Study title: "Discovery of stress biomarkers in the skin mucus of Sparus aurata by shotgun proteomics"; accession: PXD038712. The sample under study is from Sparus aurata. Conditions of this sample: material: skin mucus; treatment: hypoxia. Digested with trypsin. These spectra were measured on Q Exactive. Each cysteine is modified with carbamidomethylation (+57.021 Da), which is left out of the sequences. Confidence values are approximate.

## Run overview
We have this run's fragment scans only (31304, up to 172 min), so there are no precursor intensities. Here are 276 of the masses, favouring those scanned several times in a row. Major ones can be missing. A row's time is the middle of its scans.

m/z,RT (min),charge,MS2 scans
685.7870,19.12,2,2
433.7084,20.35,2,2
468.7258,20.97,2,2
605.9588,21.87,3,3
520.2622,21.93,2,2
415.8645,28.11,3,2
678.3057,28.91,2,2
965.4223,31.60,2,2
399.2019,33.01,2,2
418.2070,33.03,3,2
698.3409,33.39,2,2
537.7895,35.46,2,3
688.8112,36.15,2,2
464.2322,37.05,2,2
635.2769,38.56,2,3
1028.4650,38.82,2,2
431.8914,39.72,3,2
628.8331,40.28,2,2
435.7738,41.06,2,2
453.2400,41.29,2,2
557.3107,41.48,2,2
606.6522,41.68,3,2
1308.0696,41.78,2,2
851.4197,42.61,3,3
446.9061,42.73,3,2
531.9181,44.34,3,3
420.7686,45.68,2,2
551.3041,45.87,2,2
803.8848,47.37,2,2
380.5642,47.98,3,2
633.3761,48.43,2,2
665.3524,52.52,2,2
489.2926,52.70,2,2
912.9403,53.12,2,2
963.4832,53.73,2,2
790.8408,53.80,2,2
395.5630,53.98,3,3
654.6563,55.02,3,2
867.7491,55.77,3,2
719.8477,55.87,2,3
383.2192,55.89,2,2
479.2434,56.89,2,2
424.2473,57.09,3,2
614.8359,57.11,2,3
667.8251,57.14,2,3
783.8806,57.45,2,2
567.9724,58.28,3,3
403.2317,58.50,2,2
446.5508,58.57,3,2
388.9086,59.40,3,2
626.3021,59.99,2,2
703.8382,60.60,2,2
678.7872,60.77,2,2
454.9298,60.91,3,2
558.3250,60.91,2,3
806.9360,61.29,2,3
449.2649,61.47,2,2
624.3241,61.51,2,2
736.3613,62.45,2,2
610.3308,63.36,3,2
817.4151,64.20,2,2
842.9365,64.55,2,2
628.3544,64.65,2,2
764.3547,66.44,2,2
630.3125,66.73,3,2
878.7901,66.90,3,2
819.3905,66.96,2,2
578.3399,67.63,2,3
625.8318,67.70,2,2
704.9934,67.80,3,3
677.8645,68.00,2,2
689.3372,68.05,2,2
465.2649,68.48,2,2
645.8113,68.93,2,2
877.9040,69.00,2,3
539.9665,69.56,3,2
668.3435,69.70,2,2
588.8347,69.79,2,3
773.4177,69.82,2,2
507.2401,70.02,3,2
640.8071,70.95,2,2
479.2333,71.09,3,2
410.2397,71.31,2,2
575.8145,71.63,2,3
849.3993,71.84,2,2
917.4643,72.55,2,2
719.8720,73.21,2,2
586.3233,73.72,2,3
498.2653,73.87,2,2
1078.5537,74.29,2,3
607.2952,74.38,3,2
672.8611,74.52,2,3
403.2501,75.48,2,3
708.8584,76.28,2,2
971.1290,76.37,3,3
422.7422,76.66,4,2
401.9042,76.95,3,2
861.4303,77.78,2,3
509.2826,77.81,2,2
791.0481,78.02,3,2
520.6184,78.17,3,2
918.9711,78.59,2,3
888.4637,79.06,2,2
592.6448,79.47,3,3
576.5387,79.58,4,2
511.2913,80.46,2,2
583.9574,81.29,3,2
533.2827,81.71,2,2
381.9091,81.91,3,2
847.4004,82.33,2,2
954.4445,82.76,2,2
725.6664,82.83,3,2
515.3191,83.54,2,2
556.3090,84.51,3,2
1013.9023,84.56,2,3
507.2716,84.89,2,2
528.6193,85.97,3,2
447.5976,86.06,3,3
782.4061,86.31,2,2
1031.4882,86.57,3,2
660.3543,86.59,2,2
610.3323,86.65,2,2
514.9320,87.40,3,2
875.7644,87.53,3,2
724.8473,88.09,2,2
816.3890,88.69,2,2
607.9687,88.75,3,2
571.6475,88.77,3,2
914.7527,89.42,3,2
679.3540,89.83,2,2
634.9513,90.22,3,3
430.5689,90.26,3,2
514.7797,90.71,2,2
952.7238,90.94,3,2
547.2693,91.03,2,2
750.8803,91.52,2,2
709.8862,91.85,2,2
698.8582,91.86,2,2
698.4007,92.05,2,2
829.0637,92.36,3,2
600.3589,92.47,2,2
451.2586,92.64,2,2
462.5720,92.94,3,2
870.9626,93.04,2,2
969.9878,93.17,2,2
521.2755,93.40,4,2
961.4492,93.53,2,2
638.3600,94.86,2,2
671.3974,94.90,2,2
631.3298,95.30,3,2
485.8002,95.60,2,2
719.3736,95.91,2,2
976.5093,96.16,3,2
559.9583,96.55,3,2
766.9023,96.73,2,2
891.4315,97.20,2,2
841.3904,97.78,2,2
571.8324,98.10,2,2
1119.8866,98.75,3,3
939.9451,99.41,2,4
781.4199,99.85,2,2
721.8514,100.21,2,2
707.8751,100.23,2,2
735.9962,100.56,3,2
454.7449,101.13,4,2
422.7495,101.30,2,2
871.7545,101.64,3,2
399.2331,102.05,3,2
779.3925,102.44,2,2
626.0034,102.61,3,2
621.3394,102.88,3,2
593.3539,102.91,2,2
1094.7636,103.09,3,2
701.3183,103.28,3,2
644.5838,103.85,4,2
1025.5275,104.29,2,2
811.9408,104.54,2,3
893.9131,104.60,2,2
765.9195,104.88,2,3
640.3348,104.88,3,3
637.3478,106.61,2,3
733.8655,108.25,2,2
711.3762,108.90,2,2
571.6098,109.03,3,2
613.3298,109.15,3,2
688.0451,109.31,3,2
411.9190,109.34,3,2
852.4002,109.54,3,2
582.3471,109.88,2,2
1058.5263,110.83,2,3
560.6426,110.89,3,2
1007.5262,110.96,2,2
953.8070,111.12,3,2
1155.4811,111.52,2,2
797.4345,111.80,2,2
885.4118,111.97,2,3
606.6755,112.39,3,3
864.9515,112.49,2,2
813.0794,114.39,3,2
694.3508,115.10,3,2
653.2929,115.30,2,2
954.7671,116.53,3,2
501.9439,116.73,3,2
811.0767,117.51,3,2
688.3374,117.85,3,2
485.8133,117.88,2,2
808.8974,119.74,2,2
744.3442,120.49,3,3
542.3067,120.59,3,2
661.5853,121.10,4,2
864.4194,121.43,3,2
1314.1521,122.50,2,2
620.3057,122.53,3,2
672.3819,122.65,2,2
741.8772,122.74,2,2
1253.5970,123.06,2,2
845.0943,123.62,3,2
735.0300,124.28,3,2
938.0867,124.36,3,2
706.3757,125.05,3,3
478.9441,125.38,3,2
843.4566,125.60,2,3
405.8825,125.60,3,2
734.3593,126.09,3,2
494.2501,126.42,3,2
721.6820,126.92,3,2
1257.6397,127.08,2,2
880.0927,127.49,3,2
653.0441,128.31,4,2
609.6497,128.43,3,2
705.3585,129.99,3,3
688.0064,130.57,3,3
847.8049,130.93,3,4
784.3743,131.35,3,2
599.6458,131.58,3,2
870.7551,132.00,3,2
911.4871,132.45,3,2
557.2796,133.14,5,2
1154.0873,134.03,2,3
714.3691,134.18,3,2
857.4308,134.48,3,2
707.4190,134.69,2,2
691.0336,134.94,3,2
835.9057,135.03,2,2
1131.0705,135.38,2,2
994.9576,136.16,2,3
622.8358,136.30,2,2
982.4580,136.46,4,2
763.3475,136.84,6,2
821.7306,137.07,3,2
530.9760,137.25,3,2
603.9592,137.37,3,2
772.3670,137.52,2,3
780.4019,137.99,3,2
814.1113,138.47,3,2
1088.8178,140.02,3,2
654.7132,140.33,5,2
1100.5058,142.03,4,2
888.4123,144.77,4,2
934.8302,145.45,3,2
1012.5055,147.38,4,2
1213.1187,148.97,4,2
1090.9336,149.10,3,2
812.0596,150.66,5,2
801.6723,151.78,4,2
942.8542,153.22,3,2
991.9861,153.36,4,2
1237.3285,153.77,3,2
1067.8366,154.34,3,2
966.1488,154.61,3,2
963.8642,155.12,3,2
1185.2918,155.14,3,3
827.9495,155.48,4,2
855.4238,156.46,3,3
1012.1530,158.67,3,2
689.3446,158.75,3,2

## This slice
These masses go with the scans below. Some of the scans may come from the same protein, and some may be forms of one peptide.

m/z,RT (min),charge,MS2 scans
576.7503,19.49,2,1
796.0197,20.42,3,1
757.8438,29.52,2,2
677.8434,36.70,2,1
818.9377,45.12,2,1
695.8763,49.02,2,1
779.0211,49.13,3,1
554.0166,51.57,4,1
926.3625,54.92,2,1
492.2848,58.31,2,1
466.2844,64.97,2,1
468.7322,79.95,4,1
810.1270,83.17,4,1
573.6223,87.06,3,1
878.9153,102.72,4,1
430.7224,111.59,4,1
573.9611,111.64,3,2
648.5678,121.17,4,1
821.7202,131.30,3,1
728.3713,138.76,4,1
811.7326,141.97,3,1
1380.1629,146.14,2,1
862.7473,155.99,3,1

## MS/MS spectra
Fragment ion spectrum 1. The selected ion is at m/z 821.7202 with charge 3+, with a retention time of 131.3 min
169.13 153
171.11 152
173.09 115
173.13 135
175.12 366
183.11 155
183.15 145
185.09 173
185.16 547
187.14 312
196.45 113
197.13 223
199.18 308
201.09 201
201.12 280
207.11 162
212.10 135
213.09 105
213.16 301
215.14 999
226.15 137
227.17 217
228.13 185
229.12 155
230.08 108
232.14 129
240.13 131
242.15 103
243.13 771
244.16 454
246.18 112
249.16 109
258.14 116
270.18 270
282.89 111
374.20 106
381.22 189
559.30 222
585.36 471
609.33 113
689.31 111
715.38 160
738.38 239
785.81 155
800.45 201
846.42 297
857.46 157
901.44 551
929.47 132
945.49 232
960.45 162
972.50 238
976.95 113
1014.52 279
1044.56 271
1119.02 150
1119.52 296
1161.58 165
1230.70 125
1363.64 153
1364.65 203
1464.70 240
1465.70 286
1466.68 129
Ion assignments:
- 215.14: a2
- 226.15: y2-H2O
- 232.14: y4-NH3++
- 243.13: b2
- 244.16: y2
- 381.22: y3
- 609.33: y5
- 738.38: y6
- 901.44: y7
- 1014.52: y8
- 1161.58: y9
- 1363.64: y11
- 1364.65: y11 iso1
- 1464.70: y12
- 1465.70: y12 iso1
Best match: LEIDNGDELTSDFLYEEVHPK
Estimated confidence: confident, 99%
From: Twinfilin-1 (TWF1, A0A671YCK4)

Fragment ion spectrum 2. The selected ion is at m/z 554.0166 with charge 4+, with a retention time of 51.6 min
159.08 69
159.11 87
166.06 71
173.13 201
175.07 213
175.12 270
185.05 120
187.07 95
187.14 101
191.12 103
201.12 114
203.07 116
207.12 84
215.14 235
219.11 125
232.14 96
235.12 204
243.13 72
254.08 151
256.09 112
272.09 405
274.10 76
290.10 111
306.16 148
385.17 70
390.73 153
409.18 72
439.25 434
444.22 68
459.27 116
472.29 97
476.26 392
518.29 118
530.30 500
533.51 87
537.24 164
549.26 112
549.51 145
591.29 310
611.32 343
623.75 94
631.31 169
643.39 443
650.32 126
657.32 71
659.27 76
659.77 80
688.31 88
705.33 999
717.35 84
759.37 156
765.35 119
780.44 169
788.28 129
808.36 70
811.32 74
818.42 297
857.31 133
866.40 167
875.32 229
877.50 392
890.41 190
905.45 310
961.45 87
Ion assignments: -
Best match: not identified
Several fragments fit a peptide of similar m/z: QM[+15.9949]ERDESVGESAPHIANIGR (4+, m/z 553.77): y1 175.12, y2 232.14, y4 459.27, y5 530.30, y6 643.39, y7 780.44, y8 877.50

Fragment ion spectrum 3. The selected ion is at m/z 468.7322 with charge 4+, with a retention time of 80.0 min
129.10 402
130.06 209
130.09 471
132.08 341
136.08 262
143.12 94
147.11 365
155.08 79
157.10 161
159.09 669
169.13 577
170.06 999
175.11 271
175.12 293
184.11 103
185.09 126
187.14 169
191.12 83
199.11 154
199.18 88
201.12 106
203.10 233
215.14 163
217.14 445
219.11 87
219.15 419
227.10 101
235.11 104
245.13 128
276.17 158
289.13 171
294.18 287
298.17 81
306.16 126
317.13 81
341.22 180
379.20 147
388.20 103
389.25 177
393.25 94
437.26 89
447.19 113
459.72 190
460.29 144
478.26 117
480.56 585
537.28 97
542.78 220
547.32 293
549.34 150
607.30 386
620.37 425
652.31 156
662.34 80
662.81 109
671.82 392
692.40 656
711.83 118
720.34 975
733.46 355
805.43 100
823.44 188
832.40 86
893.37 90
Ion assignments:
- 159.09: immonium W
- 175.12: y1
- 276.17: y2
- 306.16: a2
- 389.25: y3
- 460.29: y4
- 480.56: y12+++
- 542.78: y9++
- 547.32: y5
- 607.30: y10++
- 662.34: y6
- 662.81: y11-H2O++
- 671.82: y11++
- 711.83: y12-NH3++
- 720.34: y12++
Best match: WFVPEEERHDSALTR
Estimated confidence: confident, 99%
From: Glutathione S-transferase rho (LOC115578778, A0A671U177)

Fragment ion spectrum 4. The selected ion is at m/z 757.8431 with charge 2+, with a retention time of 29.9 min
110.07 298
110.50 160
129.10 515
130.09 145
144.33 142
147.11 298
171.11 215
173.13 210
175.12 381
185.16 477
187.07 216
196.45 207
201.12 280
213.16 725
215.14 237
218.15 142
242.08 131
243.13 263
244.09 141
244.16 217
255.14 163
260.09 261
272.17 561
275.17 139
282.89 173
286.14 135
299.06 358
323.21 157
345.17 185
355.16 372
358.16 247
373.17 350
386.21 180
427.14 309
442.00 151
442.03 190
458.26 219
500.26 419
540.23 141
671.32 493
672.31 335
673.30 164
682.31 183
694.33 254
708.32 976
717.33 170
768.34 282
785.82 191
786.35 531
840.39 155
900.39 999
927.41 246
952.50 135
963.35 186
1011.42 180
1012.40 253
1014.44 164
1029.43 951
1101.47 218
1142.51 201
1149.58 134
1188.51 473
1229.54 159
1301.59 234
Ion assignments: -
Best match: no peptide assigned

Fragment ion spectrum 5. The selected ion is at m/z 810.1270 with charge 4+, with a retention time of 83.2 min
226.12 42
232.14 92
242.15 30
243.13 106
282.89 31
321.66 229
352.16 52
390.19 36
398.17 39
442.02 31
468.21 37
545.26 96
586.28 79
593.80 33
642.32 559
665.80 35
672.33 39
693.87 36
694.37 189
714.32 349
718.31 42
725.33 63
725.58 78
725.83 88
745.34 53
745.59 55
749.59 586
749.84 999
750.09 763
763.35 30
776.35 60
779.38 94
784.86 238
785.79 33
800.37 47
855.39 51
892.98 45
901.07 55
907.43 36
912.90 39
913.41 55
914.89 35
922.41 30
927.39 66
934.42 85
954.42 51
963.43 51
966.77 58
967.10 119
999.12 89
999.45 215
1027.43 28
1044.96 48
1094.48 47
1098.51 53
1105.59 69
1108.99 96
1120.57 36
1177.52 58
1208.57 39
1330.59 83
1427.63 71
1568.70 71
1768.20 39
Ion assignments:
- 232.14: y2
- 243.13: b2
- 321.66: y6++
- 390.19: y7++
- 398.17: internal DPGQ
- 468.21: internal PPTGD
- 545.26: y5
- 586.28: y10++
- 642.32: y6
- 718.31: internal PSRDFD
- 725.33: y26++++
- 725.58: y26++++ iso1
- 725.83: y26++++ iso2
- 749.59: y27++++
- 749.84: y27++++ iso1
- 750.09: y27++++ iso2
- 776.35: y14-NH3++
- 779.38: y7
- 784.86: y14++
- 800.37: y21+++
- 907.43: y8
- 934.42: y25+++
- 966.77: y26+++
- 967.10: y26+++ iso1
- 999.12: y27+++
- 999.45: y27+++ iso1
- 1568.70: y14
Best match: LEPPTGDELPSRDFDPGQDTYQHPPSEGR
Estimated confidence: fairly confident, 90%
From: Aconitate hydratase, mitochondrial (ACO2, A0A671VX76)

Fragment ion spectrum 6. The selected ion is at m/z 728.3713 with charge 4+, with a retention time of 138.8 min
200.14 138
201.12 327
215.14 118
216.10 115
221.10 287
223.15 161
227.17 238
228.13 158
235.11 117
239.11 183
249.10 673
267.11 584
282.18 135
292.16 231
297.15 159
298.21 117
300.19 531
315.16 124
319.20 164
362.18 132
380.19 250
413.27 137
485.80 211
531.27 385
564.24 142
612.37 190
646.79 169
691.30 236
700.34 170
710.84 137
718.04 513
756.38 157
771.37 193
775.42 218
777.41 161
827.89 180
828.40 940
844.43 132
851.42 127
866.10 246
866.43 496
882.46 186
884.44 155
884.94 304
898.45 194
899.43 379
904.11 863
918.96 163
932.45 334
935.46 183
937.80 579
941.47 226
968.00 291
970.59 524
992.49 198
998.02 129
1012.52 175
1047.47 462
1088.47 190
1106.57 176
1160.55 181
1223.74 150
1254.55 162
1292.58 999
Ion assignments:
- 200.14: y2-H2O
- 201.12: y2-NH3
- 239.11: a2
- 249.10: b2-H2O
- 267.11: b2
- 298.21: internal ALL
- 319.20: y3
- 362.18: b3-H2O
- 380.19: b3
- 531.27: y5
- 564.24: b5-H2O
- 691.30: y6
- 756.38: y13++
- 844.43: y23+++
- 851.42: b8
- 898.45: b24+++
- 932.45: y8
- 1047.47: y9
- 1160.55: y10
Best match: EHISDLGVHQVALLTHIDQICPDTAK
Estimated confidence: fairly confident, 90%
From: G domain-containing protein (ifi44g, A0A671V6D9)

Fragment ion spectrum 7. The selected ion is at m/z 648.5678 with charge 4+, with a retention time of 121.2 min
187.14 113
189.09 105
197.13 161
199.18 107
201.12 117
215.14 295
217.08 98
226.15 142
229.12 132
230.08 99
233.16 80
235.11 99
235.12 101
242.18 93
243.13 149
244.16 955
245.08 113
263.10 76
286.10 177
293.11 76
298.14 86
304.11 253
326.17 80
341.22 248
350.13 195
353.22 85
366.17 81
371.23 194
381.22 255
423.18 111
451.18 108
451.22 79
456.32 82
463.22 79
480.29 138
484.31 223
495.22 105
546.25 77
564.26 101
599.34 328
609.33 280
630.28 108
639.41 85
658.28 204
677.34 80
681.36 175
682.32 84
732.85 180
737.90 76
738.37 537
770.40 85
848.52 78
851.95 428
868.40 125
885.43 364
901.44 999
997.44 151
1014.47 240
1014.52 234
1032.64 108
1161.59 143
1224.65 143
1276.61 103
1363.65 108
Against scan 1, the neutral mass is about 128.10 Da heavier. The peaks in common include scan 1's y2, y3, y5, y6, y7, y8, y9 and y11. Moved by the same mass: scan 1's b2 to 371.23 (b3 here).
Ion assignments:
- 187.14: internal LT-CO
- 189.09: internal TS
- 197.13: internal LT-H2O
- 201.12: internal ID-CO
- 215.14: internal LT
- 217.08: internal DE-CO
- 226.15: y2-H2O
- 229.12: internal ID
- 230.08: internal DN
- 235.11: internal DF-CO
- 235.12: internal HP
- 242.18: b2
- 243.13: internal LE
- 244.16: y2
- 245.08: internal DE
- 263.10: internal DF
- 286.10: internal TSD-H2O
- 293.11: internal YE
- 304.11: internal TSD
- 350.13: internal SDF
- 353.22: b3-H2O
- 366.17: internal EVH
- 371.23: b3
- 381.22: y3
- 451.18: internal TSDF
- 451.22: y7++
- 456.32: a4
- 463.22: internal SDFL
- 480.29: y4
- 484.31: b4
- 495.22: internal EEVH
- 599.34: b5
- 609.33: y5
- 682.32: y11++
- 732.85: y12++
- 738.37: y6
- 770.40: b7
- 868.40: b8-NH3
- 885.43: b8
- 901.44: y7
- 997.44: b9-NH3
- 1014.47: b9
- 1014.52: y8
- 1161.59: y9
- 1276.61: y10
- 1363.65: y11
Best match: KLEIDNGDELTSDFLYEEVHPK
Estimated confidence: confident, 99%
From: Twinfilin-1 (TWF1, A0A671YCK4)

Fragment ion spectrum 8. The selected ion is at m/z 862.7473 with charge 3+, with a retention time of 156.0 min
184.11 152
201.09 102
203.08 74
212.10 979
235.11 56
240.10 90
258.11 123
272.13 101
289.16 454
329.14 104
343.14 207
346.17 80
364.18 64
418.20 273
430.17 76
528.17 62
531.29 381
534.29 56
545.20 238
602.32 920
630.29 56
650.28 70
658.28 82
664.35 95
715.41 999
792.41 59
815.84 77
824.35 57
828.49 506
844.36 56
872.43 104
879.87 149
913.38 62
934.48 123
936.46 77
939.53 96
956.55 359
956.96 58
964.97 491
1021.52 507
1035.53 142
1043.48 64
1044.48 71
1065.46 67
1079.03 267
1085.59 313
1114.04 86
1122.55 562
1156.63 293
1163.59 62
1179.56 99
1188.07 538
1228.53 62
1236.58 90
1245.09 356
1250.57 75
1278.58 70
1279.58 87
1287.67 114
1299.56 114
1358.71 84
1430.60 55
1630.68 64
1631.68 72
Ion assignments:
- 272.13: y2-NH3
- 289.16: y2
- 329.14: internal AEQ
- 346.17: internal SLY-H2O
- 364.18: internal SLY
- 418.20: y3
- 531.29: y4
- 534.29: y9-H2O++
- 602.32: y5
- 715.41: y6
- 828.49: y7
- 939.53: y8-NH3
- 956.55: y8
- 1085.59: y9
- 1156.63: y10
- 1430.60: b13
Best match: SNM[+15.9949]SDLGQSLYAM[+15.9949]AEQLIALENR
Estimated confidence: fairly confident, 90%
From: Complement C1q-like protein 4 (LOC115590163, A0A671VUP3)

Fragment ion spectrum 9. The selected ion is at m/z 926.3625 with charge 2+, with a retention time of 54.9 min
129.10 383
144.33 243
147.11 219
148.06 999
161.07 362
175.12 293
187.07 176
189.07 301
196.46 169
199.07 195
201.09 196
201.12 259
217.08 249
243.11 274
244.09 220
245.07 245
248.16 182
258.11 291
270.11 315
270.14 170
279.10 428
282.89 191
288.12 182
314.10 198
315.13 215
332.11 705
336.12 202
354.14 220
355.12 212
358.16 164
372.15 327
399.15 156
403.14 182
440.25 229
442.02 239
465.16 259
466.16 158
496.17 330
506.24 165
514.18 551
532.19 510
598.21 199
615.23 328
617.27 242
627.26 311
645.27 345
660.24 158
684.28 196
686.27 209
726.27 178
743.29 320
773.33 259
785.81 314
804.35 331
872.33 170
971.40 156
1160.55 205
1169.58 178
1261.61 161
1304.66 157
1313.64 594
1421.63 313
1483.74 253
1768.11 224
Ion assignments:
- 148.06: y1
- 201.09: b2
- 244.09: internal GAD
- 270.11: b3-H2O
- 279.10: y2
- 288.12: b3
- 314.10: internal SED-H2O
- 315.13: internal ADQ
- 332.11: internal SED
- 336.12: y3
- 354.14: internal QEN-H2O
- 358.16: internal EDI
- 372.15: internal QEN
- 399.15: b4-H2O
- 403.14: internal ASED
- 465.16: y4
- 514.18: b5-H2O
- 532.19: b5
- 617.27: a6
- 627.26: b6-H2O
- 645.27: b6
- 684.28: b7-H2O
- 773.33: b8
Best match: EASEDIGADQENQEGME
Estimated confidence: confident, 99%
From: Pre-mRNA 3'-end-processing factor FIP1 (fip1l1b, A0A671YH15)

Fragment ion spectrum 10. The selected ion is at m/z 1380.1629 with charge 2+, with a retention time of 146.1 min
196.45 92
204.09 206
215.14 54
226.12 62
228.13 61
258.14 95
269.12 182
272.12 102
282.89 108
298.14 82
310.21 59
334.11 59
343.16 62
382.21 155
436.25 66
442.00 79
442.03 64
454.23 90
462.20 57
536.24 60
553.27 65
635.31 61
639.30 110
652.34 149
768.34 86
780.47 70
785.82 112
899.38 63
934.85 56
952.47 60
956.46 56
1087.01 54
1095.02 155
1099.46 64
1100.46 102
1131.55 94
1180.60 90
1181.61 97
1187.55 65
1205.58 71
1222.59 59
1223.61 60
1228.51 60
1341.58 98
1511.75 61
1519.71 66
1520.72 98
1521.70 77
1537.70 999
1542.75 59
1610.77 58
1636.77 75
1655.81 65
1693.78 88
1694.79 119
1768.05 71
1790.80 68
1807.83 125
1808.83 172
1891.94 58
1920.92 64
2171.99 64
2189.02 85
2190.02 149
Ion assignments:
- 226.12: internal APG
- 228.13: internal NI
- 258.14: y2-H2O
- 269.12: internal PGN
- 272.12: b3
- 310.21: internal PVL
- 382.21: internal PGNI
- 553.27: internal PGNING
- 639.30: y5
- 768.34: y6
- 899.38: y7
- 952.47: b10
- 1095.02: y20++
- 1099.46: y9
- 1205.58: b13-NH3
- 1222.59: b13
- 1228.51: y10
- 1341.58: y11
- 1519.71: y13-H2O
- 1520.72: y13-H2O iso1
- 1537.70: y13
- 1636.77: y14
- 1693.78: y15
- 1694.79: y15 iso1
- 1790.80: y16-NH3
- 1807.83: y16
- 1808.83: y16 iso1
- 1920.92: y17
- 2171.99: y20-NH3
- 2189.02: y20
- 2190.02: b22-H2O
Best match: GVDLDAPGNINGVPVLEAEMESFEEK
Estimated confidence: confident, 99%
From: Pre-mRNA 3'-end-processing factor FIP1 (fip1l1b, A0A671YH15)

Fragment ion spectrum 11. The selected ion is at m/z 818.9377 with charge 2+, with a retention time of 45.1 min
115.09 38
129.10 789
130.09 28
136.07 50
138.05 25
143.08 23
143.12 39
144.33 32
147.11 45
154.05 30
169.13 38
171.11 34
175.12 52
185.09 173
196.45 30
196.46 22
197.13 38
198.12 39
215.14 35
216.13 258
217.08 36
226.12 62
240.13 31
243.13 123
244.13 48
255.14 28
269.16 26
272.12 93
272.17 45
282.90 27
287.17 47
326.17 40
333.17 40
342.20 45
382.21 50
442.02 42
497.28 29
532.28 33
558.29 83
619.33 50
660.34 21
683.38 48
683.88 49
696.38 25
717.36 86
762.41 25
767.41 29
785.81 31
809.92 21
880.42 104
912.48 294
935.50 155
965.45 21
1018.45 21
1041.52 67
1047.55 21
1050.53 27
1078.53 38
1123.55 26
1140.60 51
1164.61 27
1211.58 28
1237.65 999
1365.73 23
Ion assignments:
- 143.12: internal GL-CO
- 169.13: internal PV-CO
- 171.11: internal GL
- 175.12: y1
- 185.09: b2
- 197.13: internal PV
- 198.12: internal PQ-CO
- 216.13: internal SK
- 226.12: internal PQ
- 244.13: a3
- 255.14: y2-NH3
- 269.16: internal ASK-H2O
- 272.12: b3
- 272.17: y2
- 287.17: internal ASK
- 326.17: internal PVE
- 382.21: b4-H2O
- 619.33: y12++
- 683.38: y13++
- 683.88: y13++ iso1
- 762.41: y15++
- 912.48: y9
- 1041.52: y10
- 1140.60: y11
- 1237.65: y12
- 1365.73: y13
Best match: [+42.0106]-AASKPVEPQSGTGLPR
Estimated confidence: confident, 99%
From: Mitochondrial import receptor subunit TOM70 (TOMM70, A0A671WCC5)

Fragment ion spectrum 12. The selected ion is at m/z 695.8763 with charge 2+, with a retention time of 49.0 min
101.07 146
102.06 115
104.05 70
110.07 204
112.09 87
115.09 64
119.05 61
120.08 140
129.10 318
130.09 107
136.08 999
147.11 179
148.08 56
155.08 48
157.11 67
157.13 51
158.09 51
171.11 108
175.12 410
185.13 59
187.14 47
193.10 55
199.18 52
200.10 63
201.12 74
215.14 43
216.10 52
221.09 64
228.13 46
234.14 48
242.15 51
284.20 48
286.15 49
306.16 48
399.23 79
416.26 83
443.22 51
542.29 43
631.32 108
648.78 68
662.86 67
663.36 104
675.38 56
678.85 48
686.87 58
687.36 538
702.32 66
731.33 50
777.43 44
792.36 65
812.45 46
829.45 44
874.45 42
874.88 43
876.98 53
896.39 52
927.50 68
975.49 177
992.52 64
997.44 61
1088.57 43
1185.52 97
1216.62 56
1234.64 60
Ion assignments:
- 101.07: immonium Q
- 102.06: immonium E
- 112.09: immonium R-NH3
- 136.08: immonium Y
- 157.11: y1-H2O
- 158.09: y1-NH3
- 175.12: y1
- 228.13: internal IN
- 242.15: internal IQ
- 286.15: y2-NH3
- 399.23: b3
- 416.26: y3
- 675.38: b5
- 686.87: parent-H2O++
- 687.36: parent-NH3++
- 829.45: y7
- 975.49: b8
- 1088.57: b9
- 1216.62: b10
- 1234.64: y10
Best match: RLEYINGEIQR
Estimated confidence: confident, 99%
From: Prefoldin subunit 6 (PFDN6, A0A671WJ76)

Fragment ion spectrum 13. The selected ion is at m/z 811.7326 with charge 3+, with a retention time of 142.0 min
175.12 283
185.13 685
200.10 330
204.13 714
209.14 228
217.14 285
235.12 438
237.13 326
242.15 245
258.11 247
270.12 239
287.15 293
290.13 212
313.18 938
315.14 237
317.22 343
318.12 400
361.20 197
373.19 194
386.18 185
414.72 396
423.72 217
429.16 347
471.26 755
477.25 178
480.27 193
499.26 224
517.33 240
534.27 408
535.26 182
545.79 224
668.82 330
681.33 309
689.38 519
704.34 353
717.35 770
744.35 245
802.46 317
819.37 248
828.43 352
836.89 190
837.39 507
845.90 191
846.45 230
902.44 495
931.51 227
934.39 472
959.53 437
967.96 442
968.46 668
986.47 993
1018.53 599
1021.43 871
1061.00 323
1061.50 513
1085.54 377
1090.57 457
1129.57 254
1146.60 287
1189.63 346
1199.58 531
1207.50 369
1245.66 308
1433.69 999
Ion assignments:
- 185.13: b2
- 200.10: internal AQ
- 204.13: y2
- 235.12: internal PH
- 242.15: internal IQ
- 258.11: internal QE
- 287.15: internal QW-CO
- 290.13: internal WM-CO
- 313.18: b3
- 315.14: internal QW
- 317.22: y3
- 318.12: internal WM
- 373.19: internal MIQ
- 386.18: internal AQW
- 477.25: y4
- 499.26: b4
- 534.27: y5
- 668.82: y12++
- 681.33: y6
- 717.35: y13++
- 744.35: b13-NH3++
- 836.89: y15-H2O++
- 837.39: y15-NH3++
- 845.90: y15++
- 902.44: y16++
- 967.96: y17++
- 968.46: y9-H2O
- 986.47: y9
- 1061.00: y18++
- 1061.50: y18++ iso1
- 1085.54: y10
- 1199.58: y11
- 1433.69: y13
Best match: LAQWMIQEPHNVGTFFGCIGK
Estimated confidence: confident, 99%
From: adenosine kinase (ADK, A0A671YU26)

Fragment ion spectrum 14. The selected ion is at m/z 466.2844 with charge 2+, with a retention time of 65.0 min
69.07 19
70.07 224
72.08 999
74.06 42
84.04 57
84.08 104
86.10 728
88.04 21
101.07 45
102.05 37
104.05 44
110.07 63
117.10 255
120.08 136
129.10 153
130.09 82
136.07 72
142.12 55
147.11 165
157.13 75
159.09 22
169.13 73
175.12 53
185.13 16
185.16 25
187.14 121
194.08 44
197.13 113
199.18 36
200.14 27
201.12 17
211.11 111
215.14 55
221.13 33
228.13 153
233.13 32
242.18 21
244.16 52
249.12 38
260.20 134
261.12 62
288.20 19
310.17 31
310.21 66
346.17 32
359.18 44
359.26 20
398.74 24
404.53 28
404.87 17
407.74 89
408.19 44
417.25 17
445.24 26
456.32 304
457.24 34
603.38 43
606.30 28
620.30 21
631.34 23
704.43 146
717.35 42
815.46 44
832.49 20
Ion assignments:
- 70.07: immonium P
- 72.08: immonium V
- 74.06: immonium T
- 84.04: immonium Q-NH3
- 84.08: immonium K-NH3
- 86.10: immonium L/I
- 101.07: immonium Q
- 120.08: immonium F
- 129.10: y1-H2O
- 130.09: y1-NH3
- 147.11: y1
- 169.13: internal PV-CO
- 197.13: internal PV
- 200.14: a2
- 211.11: b2-NH3
- 221.13: internal TF-CO
- 228.13: b2
- 242.18: y2-H2O
- 249.12: internal TF
- 260.20: y2
- 310.21: internal PVL
- 346.17: internal TFP
- 359.26: y3
- 407.74: y7-H2O++
- 445.24: internal TFPV
- 456.32: y4
- 603.38: y5
- 704.43: y6
- 815.46: y7-NH3
- 832.49: y7
Best match: VQTFPVLK
Estimated confidence: confident, 99%
From: adenosine kinase (ADK, A0A671YU26)

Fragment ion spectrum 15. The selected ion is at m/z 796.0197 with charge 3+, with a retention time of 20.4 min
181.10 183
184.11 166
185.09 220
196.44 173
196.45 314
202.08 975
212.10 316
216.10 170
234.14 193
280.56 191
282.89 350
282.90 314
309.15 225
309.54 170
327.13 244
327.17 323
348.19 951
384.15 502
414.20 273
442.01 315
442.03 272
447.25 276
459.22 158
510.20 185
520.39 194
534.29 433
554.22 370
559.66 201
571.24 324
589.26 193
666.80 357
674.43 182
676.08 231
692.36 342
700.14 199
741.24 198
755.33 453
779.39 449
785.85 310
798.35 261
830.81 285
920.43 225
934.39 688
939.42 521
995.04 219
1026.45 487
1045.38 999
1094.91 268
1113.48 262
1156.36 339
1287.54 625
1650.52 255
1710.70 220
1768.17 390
Ion assignments:
- 212.10: b2-H2O
- 309.15: internal PTQ-H2O
- 327.13: b3-NH3
- 327.17: internal PTQ
- 348.19: y3
- 384.15: b4-NH3
- 414.20: internal SPTQ
- 447.25: y4
- 534.29: y5
- 571.24: b6-H2O
- 589.26: b6
- 692.36: y7
- 755.33: b8-H2O
- 779.39: y8
- 798.35: y16-H2O++
- 939.42: y9
- 1026.45: y10
- 1113.48: y11
- 1287.54: y13
Best match: QTNGSTPSPTQSSSSCSSASVSNK
Estimated confidence: fairly confident, 90%
From: Nuclear pore complex protein Nup50 (NUP50, A0A671WIP0)

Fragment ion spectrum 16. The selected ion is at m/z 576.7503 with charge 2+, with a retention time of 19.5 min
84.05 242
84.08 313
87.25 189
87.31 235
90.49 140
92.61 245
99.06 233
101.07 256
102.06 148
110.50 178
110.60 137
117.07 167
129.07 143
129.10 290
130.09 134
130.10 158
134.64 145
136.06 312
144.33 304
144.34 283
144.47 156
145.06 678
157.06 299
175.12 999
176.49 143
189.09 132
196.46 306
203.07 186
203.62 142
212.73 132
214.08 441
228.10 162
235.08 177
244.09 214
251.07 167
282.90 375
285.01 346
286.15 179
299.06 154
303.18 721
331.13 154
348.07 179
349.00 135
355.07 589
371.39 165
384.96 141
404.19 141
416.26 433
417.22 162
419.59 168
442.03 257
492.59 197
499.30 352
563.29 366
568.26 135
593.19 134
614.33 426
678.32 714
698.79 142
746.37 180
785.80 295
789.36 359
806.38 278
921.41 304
Ion assignments:
- 84.05: immonium Q-NH3
- 101.07: immonium Q
- 117.07: a2
- 145.06: b2
- 175.12: y1
- 214.08: b3-H2O
- 286.15: y2-NH3
- 303.18: y2
- 331.13: internal SDQ
- 416.26: y3
- 499.30: y4-CH4SO
- 563.29: y4
- 614.33: y5-CH4SO
- 678.32: y5
- 789.36: y6-NH3
- 806.38: y6
- 921.41: y7
Best match: GSSDQDM[+15.9949]LQR
Estimated confidence: confident, 99%
From: non-specific serine/threonine protein kinase (si:dkey-240h12.4, A0A671U8L6)

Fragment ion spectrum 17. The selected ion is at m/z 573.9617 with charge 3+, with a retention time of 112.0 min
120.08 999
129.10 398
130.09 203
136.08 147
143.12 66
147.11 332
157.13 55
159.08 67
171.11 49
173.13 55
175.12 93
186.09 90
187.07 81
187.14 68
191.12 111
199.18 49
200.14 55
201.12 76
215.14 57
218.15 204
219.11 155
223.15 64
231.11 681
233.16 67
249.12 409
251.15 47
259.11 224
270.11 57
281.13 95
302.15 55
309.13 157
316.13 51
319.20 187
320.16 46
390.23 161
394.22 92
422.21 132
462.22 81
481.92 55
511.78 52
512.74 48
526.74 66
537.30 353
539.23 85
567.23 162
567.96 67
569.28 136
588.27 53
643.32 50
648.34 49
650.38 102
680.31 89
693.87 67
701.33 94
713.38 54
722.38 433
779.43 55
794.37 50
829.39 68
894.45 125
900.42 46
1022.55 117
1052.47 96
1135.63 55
Ion assignments:
- 120.08: immonium F
- 129.10: y1-H2O
- 130.09: y1-NH3
- 147.11: y1
- 191.12: internal FA-CO
- 200.14: y2-H2O
- 201.12: y2-NH3
- 218.15: y2
- 219.11: internal FA
- 223.15: internal HI-CO
- 249.12: a2
- 251.15: internal HI
- 259.11: b2-H2O
- 302.15: internal FAT-H2O
- 309.13: internal GGGH
- 316.13: b3-H2O
- 319.20: y3
- 320.16: internal FAT
- 390.23: y4
- 462.22: b9-H2O++
- 481.92: y14+++
- 511.78: y9++
- 526.74: b10-H2O++
- 537.30: y5
- 567.23: b6-H2O
- 567.96: parent-H2O+++
- 650.38: y6
- 680.31: b7-H2O
- 693.87: y13++
- 713.38: y14-H2O++
- 722.38: y14++
- 779.43: y7
- 894.45: y8
- 1022.55: y9
- 1052.47: b10-H2O
- 1135.63: y10
Best match: EFGGGHIKDEIFATAK
Estimated confidence: confident, 99%
From: Twinfilin-1 (TWF1, A0A671YCK4)

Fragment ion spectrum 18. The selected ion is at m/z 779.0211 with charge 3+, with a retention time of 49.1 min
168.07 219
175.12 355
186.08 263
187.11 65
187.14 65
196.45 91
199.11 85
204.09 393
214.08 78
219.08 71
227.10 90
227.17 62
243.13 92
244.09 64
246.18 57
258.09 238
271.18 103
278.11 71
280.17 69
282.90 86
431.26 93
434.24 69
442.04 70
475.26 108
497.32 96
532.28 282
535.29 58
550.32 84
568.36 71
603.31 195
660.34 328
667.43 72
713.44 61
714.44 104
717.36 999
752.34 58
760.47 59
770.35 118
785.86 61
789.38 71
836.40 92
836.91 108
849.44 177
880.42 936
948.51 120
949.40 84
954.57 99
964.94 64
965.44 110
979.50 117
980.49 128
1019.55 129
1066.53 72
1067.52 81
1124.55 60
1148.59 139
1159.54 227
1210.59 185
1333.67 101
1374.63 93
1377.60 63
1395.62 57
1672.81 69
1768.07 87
Ion assignments: -
Best match: none found

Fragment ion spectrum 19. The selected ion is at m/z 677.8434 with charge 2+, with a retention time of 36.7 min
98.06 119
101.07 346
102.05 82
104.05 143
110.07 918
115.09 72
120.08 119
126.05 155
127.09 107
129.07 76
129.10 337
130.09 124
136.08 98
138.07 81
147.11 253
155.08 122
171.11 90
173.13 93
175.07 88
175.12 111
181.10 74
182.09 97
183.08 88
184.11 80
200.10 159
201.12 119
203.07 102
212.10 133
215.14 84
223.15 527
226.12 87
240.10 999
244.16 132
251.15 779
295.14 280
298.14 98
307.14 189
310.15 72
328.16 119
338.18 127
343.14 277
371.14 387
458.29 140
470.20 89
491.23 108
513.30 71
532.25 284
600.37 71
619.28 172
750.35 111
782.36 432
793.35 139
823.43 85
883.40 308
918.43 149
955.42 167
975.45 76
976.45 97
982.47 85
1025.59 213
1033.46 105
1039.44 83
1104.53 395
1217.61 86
Ion assignments:
- 101.07: immonium Q
- 102.05: immonium E
- 110.07: immonium H
- 129.10: y1-H2O
- 130.09: y1-NH3
- 147.11: y1
- 223.15: a2
- 251.15: b2
- 307.14: y2
- 338.18: b3
- 532.25: y4
- 619.28: y5
- 823.43: b8
- 918.43: y8
- 1104.53: y10
- 1217.61: y11
Best match: HLSVGLESPQCK
Estimated confidence: confident, 99%
From: B30.2/SPRY domain-containing protein (LOC115577016, A0A671YWH1)

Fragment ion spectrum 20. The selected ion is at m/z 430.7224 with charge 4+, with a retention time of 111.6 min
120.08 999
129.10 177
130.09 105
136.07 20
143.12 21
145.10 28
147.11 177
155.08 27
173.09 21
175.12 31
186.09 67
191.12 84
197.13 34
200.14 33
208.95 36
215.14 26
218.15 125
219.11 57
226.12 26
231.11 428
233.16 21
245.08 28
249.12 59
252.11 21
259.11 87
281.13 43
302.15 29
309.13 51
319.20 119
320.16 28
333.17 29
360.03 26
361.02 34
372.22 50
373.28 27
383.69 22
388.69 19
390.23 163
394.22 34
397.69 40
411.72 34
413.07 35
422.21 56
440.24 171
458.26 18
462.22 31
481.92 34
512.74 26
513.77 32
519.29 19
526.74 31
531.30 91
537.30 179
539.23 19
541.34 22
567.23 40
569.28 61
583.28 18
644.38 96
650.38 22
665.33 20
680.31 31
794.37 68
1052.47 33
The same neutral mass as scan 17, at another charge and at about the same time. The peaks in common include scan 17's y1, y2, y3, y4, y5, y6 and y14+++.
Ion assignments:
- 120.08: immonium F
- 129.10: y1-H2O
- 130.09: y1-NH3
- 145.10: internal AT-CO
- 147.11: y1
- 155.08: internal AT-H2O
- 173.09: internal AT
- 191.12: internal FA-CO
- 200.14: y2-H2O
- 218.15: y2
- 219.11: internal FA
- 245.08: internal DE
- 249.12: a2
- 252.11: internal GGH
- 259.11: b2-H2O
- 302.15: internal FAT-H2O
- 309.13: internal GGGH
- 319.20: y3
- 320.16: internal FAT
- 372.22: y4-H2O
- 390.23: y4
- 462.22: b9-H2O++
- 481.92: y14+++
- 519.29: y5-H2O
- 526.74: b10-H2O++
- 537.30: y5
- 567.23: b6-H2O
- 583.28: b11-H2O++
- 650.38: y6
- 680.31: b7-H2O
- 1052.47: b10-H2O
Best match: EFGGGHIKDEIFATAK
Estimated confidence: fairly confident, 90%
From: Twinfilin-1 (TWF1, A0A671YCK4)

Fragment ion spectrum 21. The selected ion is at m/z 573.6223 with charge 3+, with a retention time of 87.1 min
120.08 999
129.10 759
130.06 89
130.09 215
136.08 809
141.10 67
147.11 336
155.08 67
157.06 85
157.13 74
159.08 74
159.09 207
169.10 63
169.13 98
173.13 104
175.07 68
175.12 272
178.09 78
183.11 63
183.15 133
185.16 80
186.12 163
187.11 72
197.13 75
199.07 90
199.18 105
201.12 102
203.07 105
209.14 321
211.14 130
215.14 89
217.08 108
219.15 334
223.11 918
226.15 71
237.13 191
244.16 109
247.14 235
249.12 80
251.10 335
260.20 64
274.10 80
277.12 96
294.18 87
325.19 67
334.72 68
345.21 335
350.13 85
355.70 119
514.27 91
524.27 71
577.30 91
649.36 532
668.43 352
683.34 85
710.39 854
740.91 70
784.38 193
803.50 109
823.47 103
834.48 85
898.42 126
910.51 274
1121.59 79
Ion assignments:
- 136.08: immonium Y
- 159.09: immonium W
- 175.12: y1
- 223.11: a2
- 249.12: y4-NH3++
- 251.10: b2
- 274.10: internal SEG
- 355.70: y6++
- 514.27: y4
- 577.30: y10++
- 710.39: y6
- 823.47: y7
- 910.51: y8
Best match: SYVSEGWSLPVTHTR
Estimated confidence: confident, 99%
From: Trafficking protein particle complex subunit 10 (TRAPPC10, A0A671W1E5)

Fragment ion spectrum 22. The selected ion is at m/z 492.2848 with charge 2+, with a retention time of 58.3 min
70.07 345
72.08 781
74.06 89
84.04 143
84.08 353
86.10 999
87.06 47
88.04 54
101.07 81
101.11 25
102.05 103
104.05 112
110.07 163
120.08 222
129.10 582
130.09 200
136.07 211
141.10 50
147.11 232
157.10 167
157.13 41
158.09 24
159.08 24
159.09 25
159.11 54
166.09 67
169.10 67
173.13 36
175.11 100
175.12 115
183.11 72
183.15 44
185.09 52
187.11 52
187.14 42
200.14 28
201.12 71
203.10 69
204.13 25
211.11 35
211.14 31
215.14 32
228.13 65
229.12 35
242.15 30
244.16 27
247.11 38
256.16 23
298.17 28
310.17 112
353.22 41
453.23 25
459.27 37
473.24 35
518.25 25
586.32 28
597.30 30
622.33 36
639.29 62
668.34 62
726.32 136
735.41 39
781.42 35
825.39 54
Ion assignments:
- 72.08: immonium V
- 84.08: immonium K-NH3
- 86.10: immonium L/I
- 87.06: immonium N
- 101.11: immonium K
- 129.10: y1-H2O
- 130.09: y1-NH3
- 136.07: immonium Y
- 147.11: y1
- 200.14: a2
- 211.11: b2-NH3
- 228.13: b2
- 310.17: y2
- 473.24: y3
- 586.32: y4
Best match: LNAVIYYK
Estimated confidence: fairly confident, 90%
From: Glutathione S-transferase rho (LOC115578778, A0A671U177)

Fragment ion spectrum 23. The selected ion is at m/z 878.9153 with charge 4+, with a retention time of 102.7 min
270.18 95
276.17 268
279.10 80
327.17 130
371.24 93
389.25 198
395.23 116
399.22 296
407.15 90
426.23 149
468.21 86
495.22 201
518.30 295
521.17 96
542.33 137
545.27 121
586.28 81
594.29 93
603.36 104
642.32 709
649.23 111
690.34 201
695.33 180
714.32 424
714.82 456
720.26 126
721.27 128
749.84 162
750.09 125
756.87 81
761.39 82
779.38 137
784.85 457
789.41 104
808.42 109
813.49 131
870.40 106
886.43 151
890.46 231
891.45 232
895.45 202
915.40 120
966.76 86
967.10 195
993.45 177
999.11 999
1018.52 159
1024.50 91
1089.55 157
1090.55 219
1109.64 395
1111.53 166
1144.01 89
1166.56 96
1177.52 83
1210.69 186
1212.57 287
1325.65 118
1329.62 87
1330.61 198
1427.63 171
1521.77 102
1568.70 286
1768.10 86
Relative to scan 5, the neutral mass is about 275.15 Da heavier. Shared peaks include that scan's y5, y6, y7, y10++, y14, y14++, y26+++ and y27+++. Shifted by that mass: that scan's b2 to 518.30 (b4 here).
Ion assignments:
- 276.17: b2
- 371.24: b3-H2O
- 389.25: b3
- 468.21: internal PPTGD
- 518.30: b4
- 545.27: y5
- 586.28: y10++
- 642.32: y6
- 779.38: y7
- 784.85: y14++
- 966.76: y26+++
- 967.10: y26+++ iso1
- 999.11: y27+++
- 1568.70: y14
Best match: FKLEPPTGDELPSRDFDPGQDTYQHPPSEGR
Estimated confidence: fairly confident, 90%
From: Aconitate hydratase, mitochondrial (ACO2, A0A671VX76)

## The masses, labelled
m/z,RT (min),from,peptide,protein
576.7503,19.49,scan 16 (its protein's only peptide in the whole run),GSSDQDM[+15.9949]LQR,si:dkey-240h12.4 (rests on one peptide)
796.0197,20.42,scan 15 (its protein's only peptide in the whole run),QTNGSTPSPTQSSSSCSSASVSNK,NUP50 (rests on one peptide)
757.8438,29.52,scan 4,unassigned,-
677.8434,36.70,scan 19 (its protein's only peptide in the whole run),HLSVGLESPQCK,B30.2/SPRY domain-containing protein (A0A671YWH1) (rests on one peptide)
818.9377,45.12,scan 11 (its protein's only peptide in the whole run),[+42.0106]-AASKPVEPQSGTGLPR,TOMM70 (rests on one peptide)
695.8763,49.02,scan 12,RLEYINGEIQR,PFDN6
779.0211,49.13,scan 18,unassigned,-
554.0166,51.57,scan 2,unassigned,-
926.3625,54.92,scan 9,EASEDIGADQENQEGME,fip1l1b
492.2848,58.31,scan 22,LNAVIYYK,Glutathione S-transferase rho (A0A671U177)
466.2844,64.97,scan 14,VQTFPVLK,ADK
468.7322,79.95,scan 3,WFVPEEERHDSALTR,Glutathione S-transferase rho (A0A671U177)
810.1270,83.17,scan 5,LEPPTGDELPSRDFDPGQDTYQHPPSEGR,ACO2
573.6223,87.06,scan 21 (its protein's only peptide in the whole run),SYVSEGWSLPVTHTR,TRAPPC10 (rests on one peptide)
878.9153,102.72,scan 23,FKLEPPTGDELPSRDFDPGQDTYQHPPSEGR,ACO2
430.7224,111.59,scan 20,EFGGGHIKDEIFATAK,TWF1
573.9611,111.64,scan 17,EFGGGHIKDEIFATAK,TWF1
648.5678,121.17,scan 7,KLEIDNGDELTSDFLYEEVHPK,TWF1
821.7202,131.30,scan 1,LEIDNGDELTSDFLYEEVHPK,TWF1
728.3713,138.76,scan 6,EHISDLGVHQVALLTHIDQICPDTAK,ifi44g
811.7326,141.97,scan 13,LAQWMIQEPHNVGTFFGCIGK,ADK
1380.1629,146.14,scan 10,GVDLDAPGNINGVPVLEAEMESFEEK,fip1l1b
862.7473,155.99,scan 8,SNM[+15.9949]SDLGQSLYAM[+15.9949]AEQLIALENR,Complement C1q-like protein 4 (A0A671VUP3)

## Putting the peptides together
- Scans 1, 7, 17 and 20: 3 peptides of Twinfilin-1 (TWF1, A0A671YCK4). These scans cover residues 112-127 and 295-316 of its 350 residues.
- Scans 3 and 22: 2 peptides of Glutathione S-transferase rho (LOC115578778, A0A671U177). These scans cover residues 113-135 of its 226 residues.
- Scans 5 and 23: 2 peptides of Aconitate hydratase, mitochondrial (ACO2, A0A671VX76). These scans cover residues 576-606 of its 863 residues.
- Scans 9 and 10: 2 peptides of Pre-mRNA 3'-end-processing factor FIP1 (fip1l1b, A0A671YH15). These scans cover residues 131-156 and 570-586 of its 586 residues.
- Scans 13 and 14: 2 peptides of adenosine kinase (ADK, A0A671YU26). These scans cover residues 98-118 and 305-312 of its 405 residues.